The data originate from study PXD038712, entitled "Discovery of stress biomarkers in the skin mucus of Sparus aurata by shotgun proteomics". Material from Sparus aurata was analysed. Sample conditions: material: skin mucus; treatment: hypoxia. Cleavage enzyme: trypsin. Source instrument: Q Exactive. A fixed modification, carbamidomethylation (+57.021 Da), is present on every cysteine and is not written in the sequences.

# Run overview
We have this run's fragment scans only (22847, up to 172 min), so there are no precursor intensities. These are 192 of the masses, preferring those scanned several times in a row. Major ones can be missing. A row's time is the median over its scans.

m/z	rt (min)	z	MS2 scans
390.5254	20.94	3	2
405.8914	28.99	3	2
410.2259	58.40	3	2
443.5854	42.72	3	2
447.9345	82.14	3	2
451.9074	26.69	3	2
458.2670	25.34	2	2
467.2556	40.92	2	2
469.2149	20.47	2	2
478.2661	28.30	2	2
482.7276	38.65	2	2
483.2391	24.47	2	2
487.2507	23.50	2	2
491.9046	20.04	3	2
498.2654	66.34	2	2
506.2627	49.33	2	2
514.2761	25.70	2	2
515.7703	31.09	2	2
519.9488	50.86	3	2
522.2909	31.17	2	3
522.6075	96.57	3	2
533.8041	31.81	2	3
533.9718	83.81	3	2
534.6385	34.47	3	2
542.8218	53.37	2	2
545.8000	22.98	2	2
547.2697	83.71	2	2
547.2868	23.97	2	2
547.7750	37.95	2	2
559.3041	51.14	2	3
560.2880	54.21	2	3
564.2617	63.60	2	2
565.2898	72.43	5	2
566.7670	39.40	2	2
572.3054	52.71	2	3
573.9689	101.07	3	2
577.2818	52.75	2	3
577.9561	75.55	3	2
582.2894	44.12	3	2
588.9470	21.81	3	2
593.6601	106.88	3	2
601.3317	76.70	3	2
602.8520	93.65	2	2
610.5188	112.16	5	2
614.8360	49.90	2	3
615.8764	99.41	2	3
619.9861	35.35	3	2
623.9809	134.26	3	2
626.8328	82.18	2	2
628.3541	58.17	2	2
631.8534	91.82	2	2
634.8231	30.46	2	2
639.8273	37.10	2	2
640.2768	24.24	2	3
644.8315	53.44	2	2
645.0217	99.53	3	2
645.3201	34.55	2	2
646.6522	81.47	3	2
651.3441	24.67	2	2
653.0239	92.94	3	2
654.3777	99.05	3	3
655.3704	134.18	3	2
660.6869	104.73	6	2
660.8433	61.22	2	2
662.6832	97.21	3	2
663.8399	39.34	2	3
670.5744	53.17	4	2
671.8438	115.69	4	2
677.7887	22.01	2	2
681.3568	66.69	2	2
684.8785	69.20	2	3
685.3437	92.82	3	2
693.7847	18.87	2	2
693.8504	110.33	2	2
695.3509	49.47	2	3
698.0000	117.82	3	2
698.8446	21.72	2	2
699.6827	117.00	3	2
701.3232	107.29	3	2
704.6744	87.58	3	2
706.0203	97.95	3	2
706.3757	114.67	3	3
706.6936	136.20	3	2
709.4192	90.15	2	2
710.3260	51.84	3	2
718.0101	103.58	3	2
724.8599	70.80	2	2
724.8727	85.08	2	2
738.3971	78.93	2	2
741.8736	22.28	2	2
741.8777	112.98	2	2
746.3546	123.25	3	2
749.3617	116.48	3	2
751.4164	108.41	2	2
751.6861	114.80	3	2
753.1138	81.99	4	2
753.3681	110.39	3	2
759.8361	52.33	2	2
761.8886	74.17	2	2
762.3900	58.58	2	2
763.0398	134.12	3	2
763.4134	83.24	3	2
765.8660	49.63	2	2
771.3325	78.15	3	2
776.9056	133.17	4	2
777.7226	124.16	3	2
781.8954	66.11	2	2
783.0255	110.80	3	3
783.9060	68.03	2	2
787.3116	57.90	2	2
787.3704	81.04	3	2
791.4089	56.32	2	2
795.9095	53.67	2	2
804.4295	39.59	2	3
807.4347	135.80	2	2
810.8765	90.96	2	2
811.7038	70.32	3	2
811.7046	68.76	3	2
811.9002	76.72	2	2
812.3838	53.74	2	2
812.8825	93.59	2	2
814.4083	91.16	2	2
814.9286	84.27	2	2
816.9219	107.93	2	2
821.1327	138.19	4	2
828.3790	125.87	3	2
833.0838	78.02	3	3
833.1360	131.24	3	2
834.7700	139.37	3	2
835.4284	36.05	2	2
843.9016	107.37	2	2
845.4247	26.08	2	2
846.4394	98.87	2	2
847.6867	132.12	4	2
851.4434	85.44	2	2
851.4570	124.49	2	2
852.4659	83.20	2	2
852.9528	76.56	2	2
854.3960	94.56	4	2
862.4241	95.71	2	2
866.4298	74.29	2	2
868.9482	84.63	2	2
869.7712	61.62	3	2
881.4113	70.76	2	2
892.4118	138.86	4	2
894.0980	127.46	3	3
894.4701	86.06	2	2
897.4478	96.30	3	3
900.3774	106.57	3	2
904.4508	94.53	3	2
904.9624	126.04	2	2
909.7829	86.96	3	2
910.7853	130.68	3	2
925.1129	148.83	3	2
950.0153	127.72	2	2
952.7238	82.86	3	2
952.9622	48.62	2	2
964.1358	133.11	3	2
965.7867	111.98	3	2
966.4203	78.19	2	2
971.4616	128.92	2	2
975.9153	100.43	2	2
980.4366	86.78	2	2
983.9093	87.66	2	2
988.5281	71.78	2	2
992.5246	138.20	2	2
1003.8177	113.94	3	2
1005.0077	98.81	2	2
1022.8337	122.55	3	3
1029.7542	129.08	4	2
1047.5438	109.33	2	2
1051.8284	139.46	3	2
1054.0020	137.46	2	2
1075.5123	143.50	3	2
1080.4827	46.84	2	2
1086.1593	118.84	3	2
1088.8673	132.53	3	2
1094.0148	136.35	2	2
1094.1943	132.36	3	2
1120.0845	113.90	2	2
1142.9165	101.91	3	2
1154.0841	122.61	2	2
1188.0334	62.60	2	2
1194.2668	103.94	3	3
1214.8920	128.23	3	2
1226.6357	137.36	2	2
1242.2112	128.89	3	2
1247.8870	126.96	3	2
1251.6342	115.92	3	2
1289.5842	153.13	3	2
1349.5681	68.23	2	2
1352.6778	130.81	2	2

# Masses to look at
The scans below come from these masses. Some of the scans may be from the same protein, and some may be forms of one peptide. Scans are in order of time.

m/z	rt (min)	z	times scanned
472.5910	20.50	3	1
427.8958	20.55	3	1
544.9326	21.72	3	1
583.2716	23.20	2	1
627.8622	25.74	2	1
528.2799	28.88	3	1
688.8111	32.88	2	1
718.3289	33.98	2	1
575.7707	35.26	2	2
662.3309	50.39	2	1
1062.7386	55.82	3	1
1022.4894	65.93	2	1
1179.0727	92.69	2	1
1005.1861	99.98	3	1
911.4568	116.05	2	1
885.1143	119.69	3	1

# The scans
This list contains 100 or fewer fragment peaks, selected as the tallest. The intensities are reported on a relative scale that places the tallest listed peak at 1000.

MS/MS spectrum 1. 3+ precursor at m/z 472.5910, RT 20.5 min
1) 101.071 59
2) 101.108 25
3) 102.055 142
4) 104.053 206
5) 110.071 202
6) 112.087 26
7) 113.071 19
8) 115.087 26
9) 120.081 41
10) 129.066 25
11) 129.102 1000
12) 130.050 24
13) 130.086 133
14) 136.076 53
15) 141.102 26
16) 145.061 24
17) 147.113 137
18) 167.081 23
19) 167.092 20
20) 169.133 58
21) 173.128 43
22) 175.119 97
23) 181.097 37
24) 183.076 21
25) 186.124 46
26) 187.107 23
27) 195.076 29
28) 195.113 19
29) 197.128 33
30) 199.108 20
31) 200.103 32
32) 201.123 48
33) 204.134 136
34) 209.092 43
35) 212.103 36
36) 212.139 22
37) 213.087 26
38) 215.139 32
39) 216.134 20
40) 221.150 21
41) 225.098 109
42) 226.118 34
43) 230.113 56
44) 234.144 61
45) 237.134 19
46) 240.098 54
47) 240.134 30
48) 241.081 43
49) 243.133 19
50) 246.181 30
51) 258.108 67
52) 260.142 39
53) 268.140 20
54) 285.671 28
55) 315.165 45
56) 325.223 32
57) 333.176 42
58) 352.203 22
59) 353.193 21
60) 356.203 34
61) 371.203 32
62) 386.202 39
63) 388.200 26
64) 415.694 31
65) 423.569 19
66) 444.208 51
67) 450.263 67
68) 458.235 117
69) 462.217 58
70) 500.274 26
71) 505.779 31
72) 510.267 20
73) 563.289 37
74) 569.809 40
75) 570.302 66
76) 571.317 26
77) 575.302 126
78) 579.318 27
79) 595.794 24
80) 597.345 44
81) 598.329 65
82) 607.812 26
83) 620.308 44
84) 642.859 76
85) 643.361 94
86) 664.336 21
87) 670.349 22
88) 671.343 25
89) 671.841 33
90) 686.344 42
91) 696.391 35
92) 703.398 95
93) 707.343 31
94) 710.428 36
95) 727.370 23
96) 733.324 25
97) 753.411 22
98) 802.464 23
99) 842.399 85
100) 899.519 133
Interpretation: MKQEPVKLEEGK, very strong, 99%
Explained peaks: 129.102: y1-H2O; 104.053: Imm-M; 102.055: Imm-E; 147.113: y1; 204.134: y2; 899.519: y8; 130.086: y1-NH3; 575.302: y5; 703.398: y6; 643.361: y11++ 13C; 642.859: y11++; 450.263: y8++; 570.302: y10-NH3++; 101.071: Imm-Q; 462.217: y4; 444.208: y4-H2O; 186.124: y2-H2O; 315.165: y3-H2O; 333.176: y3; 569.809: y10-H2O++; 260.142: b2; 386.202: internal KQE; 696.391: internal PVKLEE; 325.223: internal PVK; 505.779: y9-H2O++; 500.274: internal KLEE; 388.200: b3; 101.108: Imm-K; 802.464: y7; 187.107: y2-NH3; 352.203: y6++; 167.092: y3++
Probable co-eluting peptide: AQRLEEDLSHSK (3+, m/z 471.58): 200.103: b2; 234.144: y2; 356.203: b3; 371.203: y3; 458.235: y4; 571.317: y5; 598.329: b5; 686.344: y6; 727.370: b6; 842.399: b7

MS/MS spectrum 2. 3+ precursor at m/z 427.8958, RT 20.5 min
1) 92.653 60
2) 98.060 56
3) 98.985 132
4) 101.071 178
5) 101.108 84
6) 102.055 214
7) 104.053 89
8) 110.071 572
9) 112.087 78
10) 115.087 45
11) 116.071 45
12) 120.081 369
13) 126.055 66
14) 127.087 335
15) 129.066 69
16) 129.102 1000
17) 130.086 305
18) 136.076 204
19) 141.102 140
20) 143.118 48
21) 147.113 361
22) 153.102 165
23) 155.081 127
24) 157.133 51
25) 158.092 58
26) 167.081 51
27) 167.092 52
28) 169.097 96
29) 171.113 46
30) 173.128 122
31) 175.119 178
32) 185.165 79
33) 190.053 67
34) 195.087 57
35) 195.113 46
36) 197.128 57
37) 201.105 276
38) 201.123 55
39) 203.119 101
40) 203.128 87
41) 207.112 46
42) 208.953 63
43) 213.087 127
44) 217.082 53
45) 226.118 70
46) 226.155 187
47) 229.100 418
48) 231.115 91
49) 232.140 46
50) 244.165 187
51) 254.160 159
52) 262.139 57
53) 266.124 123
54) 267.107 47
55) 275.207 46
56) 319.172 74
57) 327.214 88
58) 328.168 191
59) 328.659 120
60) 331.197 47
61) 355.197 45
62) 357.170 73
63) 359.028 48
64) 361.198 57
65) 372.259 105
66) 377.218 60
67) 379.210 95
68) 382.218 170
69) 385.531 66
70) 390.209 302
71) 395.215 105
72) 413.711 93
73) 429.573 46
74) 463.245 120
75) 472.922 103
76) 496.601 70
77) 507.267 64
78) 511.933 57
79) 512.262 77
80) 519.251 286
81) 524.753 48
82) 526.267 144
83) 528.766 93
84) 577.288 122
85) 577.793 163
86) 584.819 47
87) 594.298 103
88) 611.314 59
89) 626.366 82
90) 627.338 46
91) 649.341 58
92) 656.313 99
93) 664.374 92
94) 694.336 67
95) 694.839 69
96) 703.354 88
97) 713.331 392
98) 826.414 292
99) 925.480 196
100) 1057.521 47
Interpretation: KPMVLGHEASGR, very strong, 99%
Explained peaks: 110.071: Imm-H; 713.331: y7; 390.209: y4; 826.414: y8; 519.251: y5; 102.055: Imm-E; 925.480: y9; 328.168: internal PMV; 226.155: b2; 175.119: y1; 382.218: b7++; 577.793: y11++ 13C; 577.288: y11++; 328.659: y6++; 463.245: y9++; 656.313: y6; 413.711: y8++; 528.766: y10++; 104.053: Imm-M; 101.108: a1; 626.366: b6; 112.087: Imm-R-NH3; 319.172: y3; 357.170: y7++; 158.092: y1-NH3; 232.140: y2

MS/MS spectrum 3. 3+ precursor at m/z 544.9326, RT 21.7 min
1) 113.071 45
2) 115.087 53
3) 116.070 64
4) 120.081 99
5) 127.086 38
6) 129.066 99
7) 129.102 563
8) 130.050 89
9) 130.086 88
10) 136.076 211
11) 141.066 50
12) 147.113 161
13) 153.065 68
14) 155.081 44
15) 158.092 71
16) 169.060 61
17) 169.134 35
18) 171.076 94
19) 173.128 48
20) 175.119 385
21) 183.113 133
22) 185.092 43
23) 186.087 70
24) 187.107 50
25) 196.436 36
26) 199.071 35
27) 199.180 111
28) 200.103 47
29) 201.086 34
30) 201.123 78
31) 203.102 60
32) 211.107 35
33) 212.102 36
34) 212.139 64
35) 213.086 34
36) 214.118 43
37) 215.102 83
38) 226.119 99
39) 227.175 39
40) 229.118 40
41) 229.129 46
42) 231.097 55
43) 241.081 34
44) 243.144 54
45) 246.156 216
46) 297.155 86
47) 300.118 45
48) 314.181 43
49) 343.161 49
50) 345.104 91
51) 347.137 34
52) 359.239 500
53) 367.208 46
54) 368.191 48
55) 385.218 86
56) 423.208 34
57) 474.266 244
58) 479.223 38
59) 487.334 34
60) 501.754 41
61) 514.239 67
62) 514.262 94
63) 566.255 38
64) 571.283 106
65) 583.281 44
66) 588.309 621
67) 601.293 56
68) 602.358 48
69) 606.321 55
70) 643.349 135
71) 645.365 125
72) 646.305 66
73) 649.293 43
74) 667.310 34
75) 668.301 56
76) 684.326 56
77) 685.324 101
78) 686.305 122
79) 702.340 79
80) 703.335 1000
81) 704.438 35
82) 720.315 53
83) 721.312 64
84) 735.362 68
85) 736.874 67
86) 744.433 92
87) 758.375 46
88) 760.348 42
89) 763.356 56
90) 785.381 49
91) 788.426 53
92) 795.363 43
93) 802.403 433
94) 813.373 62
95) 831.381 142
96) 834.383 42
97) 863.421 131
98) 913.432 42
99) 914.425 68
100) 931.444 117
Interpretation: ANKAESTEVDNDLAR, very strong, 99%
Explained peaks: 703.335: y6; 588.309: y5; 359.239: y3; 802.403: y7; 175.119: y1; 474.266: y4; 246.156: y2; 831.381: b8; 686.305: y6-NH3; 931.444: y8; 571.283: y5-NH3; 514.262: b5; 345.104: internal DND; 297.155: b3-NH3; 385.218: b4; 215.102: internal VD; 702.340: b7; 201.123: internal EV-CO; 158.092: a2; 186.087: b2; 914.425: y8-NH3; 514.239: b10-H2O++; 813.373: b8-H2O; 169.060: b2-NH3; 203.102: internal TE-CO; 601.293: b6; 684.326: b7-H2O; 231.097: internal TE; 243.144: internal NK; 187.107: internal VD-CO; 785.381: y7-NH3; 343.161: b7-NH3++; 368.191: b4-NH3; 367.208: b4-H2O; 229.129: y2-NH3; 583.281: b6-H2O; 314.181: b3; 229.118: internal EV; 211.107: internal EV-H2O; 201.086: internal AE; 213.086: internal TE-H2O

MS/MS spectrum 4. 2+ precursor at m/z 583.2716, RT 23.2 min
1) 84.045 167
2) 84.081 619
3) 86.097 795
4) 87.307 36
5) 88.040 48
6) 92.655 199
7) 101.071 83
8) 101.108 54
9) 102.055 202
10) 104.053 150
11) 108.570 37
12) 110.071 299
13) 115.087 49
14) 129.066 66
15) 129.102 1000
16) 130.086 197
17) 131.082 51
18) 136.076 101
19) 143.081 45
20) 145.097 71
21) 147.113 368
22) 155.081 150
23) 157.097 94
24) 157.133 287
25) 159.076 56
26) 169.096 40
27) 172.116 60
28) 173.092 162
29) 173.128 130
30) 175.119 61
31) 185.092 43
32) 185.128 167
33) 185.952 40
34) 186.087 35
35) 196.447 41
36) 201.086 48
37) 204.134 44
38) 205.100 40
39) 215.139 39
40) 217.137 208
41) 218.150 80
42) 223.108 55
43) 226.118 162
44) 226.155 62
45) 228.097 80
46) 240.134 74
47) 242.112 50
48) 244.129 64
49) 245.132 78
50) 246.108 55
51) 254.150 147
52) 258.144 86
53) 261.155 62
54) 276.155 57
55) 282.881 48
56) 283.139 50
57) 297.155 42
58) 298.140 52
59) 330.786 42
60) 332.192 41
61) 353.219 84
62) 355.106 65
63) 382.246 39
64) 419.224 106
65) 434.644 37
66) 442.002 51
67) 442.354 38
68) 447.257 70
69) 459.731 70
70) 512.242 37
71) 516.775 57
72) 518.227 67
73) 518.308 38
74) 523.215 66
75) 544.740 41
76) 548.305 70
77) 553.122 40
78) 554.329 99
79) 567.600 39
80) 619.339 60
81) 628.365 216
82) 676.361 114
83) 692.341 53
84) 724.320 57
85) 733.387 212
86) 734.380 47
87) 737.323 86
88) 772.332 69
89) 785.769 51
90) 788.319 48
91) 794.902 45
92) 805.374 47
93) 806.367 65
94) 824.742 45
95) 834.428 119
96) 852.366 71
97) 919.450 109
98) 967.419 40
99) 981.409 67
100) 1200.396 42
Interpretation: LAECCISANK, very strong, 99%
Explained peaks: 129.102: y1-H2O; 86.097: Imm-L/I; 84.081: Imm-K-NH3; 147.113: y1; 157.133: a2; 102.055: Imm-E; 130.086: y1-NH3; 185.128: b2; 84.045: Imm-E-H2O; 419.224: y4; 258.144: y5-NH3++; 852.366: y7; 981.409: y8; 244.129: y2-NH3; 261.155: y2; 101.108: Imm-K; 692.341: y6; 332.192: y3

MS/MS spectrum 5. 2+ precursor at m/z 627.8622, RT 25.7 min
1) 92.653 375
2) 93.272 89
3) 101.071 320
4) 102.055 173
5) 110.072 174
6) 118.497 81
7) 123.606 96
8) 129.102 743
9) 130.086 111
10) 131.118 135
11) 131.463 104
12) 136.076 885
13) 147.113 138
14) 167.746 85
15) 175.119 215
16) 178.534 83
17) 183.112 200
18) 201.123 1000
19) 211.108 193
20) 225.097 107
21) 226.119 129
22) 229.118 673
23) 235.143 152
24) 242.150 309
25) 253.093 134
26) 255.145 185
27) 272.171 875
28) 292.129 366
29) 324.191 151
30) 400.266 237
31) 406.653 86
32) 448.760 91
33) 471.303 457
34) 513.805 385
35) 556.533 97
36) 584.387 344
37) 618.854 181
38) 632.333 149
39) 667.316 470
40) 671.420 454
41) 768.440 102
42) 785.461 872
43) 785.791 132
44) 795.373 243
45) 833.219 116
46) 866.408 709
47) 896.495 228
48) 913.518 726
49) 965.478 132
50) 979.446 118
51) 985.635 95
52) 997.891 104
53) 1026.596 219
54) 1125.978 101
Interpretation: EVLQNSLAKPR, very strong, 99%
Explained peaks: 201.123: a2; 272.171: y2; 785.461: y7; 913.518: y8; 229.118: b2; 471.303: y4; 671.420: y6; 513.805: y9++; 584.387: y5; 101.071: Imm-Q; 242.150: internal LQ; 400.266: y3; 896.495: y8-NH3; 1026.596: y9; 175.119: y1; 211.108: b2-H2O; 255.145: y2-NH3; 618.854: parent-H2O++; 102.055: a1; 324.191: b3-H2O; 768.440: y7-NH3

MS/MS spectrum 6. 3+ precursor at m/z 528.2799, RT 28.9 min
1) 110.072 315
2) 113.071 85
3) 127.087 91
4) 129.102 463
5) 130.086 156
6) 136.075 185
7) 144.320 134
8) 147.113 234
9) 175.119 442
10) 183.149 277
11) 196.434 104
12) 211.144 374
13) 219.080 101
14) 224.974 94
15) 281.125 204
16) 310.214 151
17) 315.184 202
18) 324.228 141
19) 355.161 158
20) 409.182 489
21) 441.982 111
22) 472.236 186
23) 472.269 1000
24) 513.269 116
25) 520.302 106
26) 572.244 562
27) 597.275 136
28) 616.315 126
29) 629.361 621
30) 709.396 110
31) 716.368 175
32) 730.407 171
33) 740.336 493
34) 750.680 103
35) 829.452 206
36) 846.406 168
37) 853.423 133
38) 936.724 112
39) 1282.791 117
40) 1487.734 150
Interpretation: [Acetyl]-THQYPALTPEQKK, very strong, 99%
Explained peaks: 629.361: y5; 572.244: b4; 740.336: b6; 409.182: b3; 129.102: y1-H2O; 110.072: Imm-H; 147.113: y1; 281.125: b2; 315.184: y5++; 136.075: Imm-Y; 730.407: y6; 355.161: internal PEQ; 130.086: y1-NH3; 853.423: b7

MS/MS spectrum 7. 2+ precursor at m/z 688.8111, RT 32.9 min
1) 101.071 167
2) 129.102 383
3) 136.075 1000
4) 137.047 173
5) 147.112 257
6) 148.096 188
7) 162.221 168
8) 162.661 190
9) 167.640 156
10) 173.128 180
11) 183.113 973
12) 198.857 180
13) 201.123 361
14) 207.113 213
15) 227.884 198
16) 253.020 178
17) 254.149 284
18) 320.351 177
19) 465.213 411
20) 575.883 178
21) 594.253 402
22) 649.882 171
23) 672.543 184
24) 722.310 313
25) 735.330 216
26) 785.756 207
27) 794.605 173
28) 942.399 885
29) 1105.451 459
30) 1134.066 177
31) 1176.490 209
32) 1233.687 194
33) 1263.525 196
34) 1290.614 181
Interpretation: ISAYGYQECSAK, very strong, 99%
Explained peaks: 136.075: Imm-Y; 183.113: b2-H2O; 942.399: y8; 1105.451: y9; 465.213: y4; 594.253: y5; 129.102: y1-H2O; 201.123: b2; 722.310: y6; 254.149: b3-H2O; 147.112: y1; 1176.490: y10; 1263.525: y11; 173.128: a2; 101.071: Imm-Q

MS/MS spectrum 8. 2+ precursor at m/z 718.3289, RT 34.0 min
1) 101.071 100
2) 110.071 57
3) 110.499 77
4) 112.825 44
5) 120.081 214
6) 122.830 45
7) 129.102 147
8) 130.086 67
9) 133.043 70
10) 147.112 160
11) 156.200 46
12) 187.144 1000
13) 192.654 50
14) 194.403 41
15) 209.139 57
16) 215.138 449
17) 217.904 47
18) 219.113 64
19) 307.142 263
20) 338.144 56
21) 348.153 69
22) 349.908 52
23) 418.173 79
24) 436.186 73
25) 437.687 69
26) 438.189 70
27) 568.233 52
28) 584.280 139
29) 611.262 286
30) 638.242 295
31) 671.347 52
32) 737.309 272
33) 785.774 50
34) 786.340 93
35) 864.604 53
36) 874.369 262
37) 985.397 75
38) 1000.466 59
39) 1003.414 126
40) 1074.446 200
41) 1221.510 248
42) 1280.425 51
Interpretation: TIFAEHVSDECK, very strong, 99%
Explained peaks: 187.144: a2; 215.138: b2; 638.242: y5; 611.262: y10++; 737.309: y6; 307.142: y2; 874.369: y7; 1221.510: y10; 120.081: Imm-F; 1074.446: y9; 147.112: y1; 129.102: y1-H2O; 1003.414: y8; 418.173: y3-H2O; 985.397: y8-H2O; 436.186: y3; 133.043: Imm-C(cam); 438.189: y7++ 13C; 348.153: internal FAE; 437.687: y7++; 130.086: y1-NH3; 219.113: internal FA; 1000.466: b9; 110.071: Imm-H; 338.144: internal AEH

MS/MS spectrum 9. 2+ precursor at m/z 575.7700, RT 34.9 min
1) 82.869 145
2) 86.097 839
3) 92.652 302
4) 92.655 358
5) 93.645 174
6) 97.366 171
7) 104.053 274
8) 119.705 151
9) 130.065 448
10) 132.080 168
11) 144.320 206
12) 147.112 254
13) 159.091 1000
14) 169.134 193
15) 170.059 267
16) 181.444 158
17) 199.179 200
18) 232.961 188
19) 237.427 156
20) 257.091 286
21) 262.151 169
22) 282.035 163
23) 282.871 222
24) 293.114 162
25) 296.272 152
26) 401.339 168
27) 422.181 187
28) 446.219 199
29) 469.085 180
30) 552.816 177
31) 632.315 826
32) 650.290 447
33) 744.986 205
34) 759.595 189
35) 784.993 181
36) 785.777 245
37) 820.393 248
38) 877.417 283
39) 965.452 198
Interpretation: WSGSTPICSR, very strong, 99%
Explained peaks: 159.091: Imm-W; 86.097: Imm-L/I; 632.315: y5; 877.417: y8; 820.393: y7; 422.181: y3; 262.151: y2

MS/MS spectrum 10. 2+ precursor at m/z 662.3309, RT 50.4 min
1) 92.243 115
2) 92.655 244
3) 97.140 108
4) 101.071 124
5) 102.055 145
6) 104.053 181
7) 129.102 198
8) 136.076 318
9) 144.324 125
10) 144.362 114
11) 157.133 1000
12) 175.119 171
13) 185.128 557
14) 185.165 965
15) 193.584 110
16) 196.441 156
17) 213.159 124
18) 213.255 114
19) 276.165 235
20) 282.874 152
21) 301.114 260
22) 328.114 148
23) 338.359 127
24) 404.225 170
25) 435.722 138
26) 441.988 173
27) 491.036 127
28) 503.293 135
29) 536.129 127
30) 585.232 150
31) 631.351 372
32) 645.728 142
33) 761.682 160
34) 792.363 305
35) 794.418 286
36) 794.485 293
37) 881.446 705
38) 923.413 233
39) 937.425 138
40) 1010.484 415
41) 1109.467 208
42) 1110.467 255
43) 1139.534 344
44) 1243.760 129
Interpretation: ALEESYQNLTR, very strong, 99%
Explained peaks: 157.133: a2; 881.446: y7; 185.128: b2; 1010.484: y8; 631.351: y5; 1139.534: y9; 136.076: Imm-Y; 794.418: y6; 276.165: y2; 175.119: y1; 102.055: Imm-E; 503.293: y4; 101.071: Imm-Q

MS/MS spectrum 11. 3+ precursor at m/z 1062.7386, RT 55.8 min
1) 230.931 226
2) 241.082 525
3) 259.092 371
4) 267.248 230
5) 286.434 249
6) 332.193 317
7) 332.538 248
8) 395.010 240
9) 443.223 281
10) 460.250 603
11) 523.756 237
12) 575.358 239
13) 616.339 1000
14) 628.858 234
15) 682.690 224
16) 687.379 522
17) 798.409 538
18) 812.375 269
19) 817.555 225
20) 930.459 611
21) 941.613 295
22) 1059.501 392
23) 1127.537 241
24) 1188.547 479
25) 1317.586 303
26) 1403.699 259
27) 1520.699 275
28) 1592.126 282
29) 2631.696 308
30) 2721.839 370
Interpretation: GNQEDDDDEDDYAEEEEEEDQAGVQGQK, strong, 90%
Explained peaks: 616.339: y6; 930.459: y9; 460.250: y4; 798.409: y8-NH3; 241.082: internal EE-H2O; 687.379: y7; 1188.547: y11; 1059.501: y10; 259.092: internal EE; 332.193: y3; 1317.586: y12; 443.223: y4-NH3

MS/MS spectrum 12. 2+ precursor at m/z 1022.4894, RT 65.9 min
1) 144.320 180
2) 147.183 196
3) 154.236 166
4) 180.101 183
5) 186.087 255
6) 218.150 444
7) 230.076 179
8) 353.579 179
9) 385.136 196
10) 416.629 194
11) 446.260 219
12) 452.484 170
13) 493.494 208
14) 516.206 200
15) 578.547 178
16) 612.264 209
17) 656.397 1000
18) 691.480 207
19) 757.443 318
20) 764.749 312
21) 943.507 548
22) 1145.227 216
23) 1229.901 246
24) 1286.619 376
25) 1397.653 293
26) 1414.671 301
Interpretation: no peptide assigned

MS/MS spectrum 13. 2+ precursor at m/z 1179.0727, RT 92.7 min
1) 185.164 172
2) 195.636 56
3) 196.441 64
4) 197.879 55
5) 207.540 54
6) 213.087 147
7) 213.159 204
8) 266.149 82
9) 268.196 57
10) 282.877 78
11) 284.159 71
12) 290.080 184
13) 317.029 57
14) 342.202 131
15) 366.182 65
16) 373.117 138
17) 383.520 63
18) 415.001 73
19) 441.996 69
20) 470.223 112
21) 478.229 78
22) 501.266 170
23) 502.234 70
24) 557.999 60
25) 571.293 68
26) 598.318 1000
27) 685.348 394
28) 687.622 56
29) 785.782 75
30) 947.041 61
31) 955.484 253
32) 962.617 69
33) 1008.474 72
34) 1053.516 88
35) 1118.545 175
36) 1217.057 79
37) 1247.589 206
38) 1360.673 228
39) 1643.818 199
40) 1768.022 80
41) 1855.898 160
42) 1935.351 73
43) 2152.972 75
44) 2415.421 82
Interpretation: LVECPDPSVLEYGNVSPPQEK, very strong, 99%
Explained peaks: 598.318: y5; 685.348: y6; 955.484: y9; 1360.673: y12; 1247.589: y11; 213.159: b2; 1643.818: y15; 290.080: internal EC; 1118.545: y10; 185.164: a2; 501.266: y4; 1855.898: y17; 213.087: internal PD; 373.117: internal CPD; 342.202: b3; 266.149: internal PSV-H2O; 1008.474: y18++; 284.159: internal PSV; 502.234: b4

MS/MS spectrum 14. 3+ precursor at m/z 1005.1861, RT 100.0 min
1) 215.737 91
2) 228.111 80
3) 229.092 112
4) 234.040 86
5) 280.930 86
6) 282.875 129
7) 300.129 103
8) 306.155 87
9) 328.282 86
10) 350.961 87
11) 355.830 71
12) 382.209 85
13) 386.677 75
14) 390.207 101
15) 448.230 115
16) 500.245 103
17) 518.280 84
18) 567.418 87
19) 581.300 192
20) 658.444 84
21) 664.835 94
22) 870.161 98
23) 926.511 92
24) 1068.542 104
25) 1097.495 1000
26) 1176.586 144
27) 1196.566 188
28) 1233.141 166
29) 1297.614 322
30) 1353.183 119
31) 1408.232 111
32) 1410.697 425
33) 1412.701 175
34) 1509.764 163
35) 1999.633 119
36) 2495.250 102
Interpretation: unknown

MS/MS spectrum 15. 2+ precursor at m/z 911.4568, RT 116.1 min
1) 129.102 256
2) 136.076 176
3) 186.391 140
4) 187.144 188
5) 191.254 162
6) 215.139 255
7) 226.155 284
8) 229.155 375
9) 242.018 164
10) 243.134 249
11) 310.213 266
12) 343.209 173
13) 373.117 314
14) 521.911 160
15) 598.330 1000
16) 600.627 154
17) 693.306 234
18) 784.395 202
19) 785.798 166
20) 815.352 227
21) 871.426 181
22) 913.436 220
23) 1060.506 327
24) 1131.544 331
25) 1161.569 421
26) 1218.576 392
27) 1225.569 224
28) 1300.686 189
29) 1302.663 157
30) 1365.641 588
Interpretation: LTLEFSAFEADGPTPAR, very strong, 99%
Explained peaks: 598.330: y6; 1365.641: y13; 1218.576: y12; 1131.544: y11; 1060.506: y10; 310.213: b3-H2O; 215.139: b2; 243.134: internal LE; 913.436: y9; 784.395: y8; 187.144: a2; 343.209: y3

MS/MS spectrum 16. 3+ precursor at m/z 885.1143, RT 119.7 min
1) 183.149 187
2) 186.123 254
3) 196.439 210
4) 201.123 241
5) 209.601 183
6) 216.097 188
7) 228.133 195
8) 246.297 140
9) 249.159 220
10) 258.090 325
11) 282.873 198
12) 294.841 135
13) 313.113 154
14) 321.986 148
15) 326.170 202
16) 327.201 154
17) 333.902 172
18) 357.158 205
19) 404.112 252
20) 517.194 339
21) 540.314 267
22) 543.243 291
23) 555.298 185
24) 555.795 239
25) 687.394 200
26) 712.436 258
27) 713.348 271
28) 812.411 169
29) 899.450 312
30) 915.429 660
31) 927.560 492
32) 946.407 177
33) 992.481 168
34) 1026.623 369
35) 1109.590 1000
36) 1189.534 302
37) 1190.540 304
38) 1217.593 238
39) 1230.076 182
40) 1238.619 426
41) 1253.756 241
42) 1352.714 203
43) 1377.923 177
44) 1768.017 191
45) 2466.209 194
Interpretation: LPDNVTYEEGALIEPLSVGIHACR, strong, 90%
Explained peaks: 1109.590: y10; 1238.619: y11; 899.450: y8; 1190.540: b11 13C; 1189.534: b11; 543.243: y4; 713.348: y6; 555.795: y10++ 13C; 326.170: b3; 183.149: a2; 555.298: y10++; 812.411: y7

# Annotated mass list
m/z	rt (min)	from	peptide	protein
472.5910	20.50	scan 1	MKQEPVKLEEGK	Ras homolog gene family, member Aa (A0A671US83)
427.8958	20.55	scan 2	KPMVLGHEASGR	SORD
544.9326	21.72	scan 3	ANKAESTEVDNDLAR	Annexin (A0A671XRZ8)
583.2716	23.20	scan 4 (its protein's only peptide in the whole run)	LAECCISANK	CNOT10 (rests on one peptide)
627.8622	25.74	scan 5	EVLQNSLAKPR	RPL10A
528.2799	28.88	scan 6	[Acetyl]-THQYPALTPEQKK	ALDOC
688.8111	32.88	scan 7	ISAYGYQECSAK	Ras homolog gene family, member Aa (A0A671US83)
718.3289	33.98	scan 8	TIFAEHVSDECK	RPL3
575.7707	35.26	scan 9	WSGSTPICSR	C3/C5 convertase (A0A671VIF6)
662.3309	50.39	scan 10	ALEESYQNLTR	ABI1
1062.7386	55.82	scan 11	GNQEDDDDEDDYAEEEEEEDQAGVQGQK	ANP32E
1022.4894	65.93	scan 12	no label	-
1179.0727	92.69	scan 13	LVECPDPSVLEYGNVSPPQEK	C3/C5 convertase (A0A671VIF6)
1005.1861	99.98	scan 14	no label	-
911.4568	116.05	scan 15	LTLEFSAFEADGPTPAR	ATG7
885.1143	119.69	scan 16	LPDNVTYEEGALIEPLSVGIHACR	SORD

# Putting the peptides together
- Scans 1 and 7: 2 peptides of Ras homolog gene family, member Aa (LOC115584850, A0A671US83). These scans cover residues 134-145 and 151-162 of its 193 residues.
- Scans 2 and 16: 2 peptides of Sorbitol dehydrogenase (SORD, A0A671VAM2). These scans cover residues 60-71 and 139-162 of its 354 residues.
- Scans 9 and 13: 2 peptides of C3/C5 convertase (LOC115594248, A0A671VIF6). These scans cover residues 98-118 and 149-158 of its 765 residues.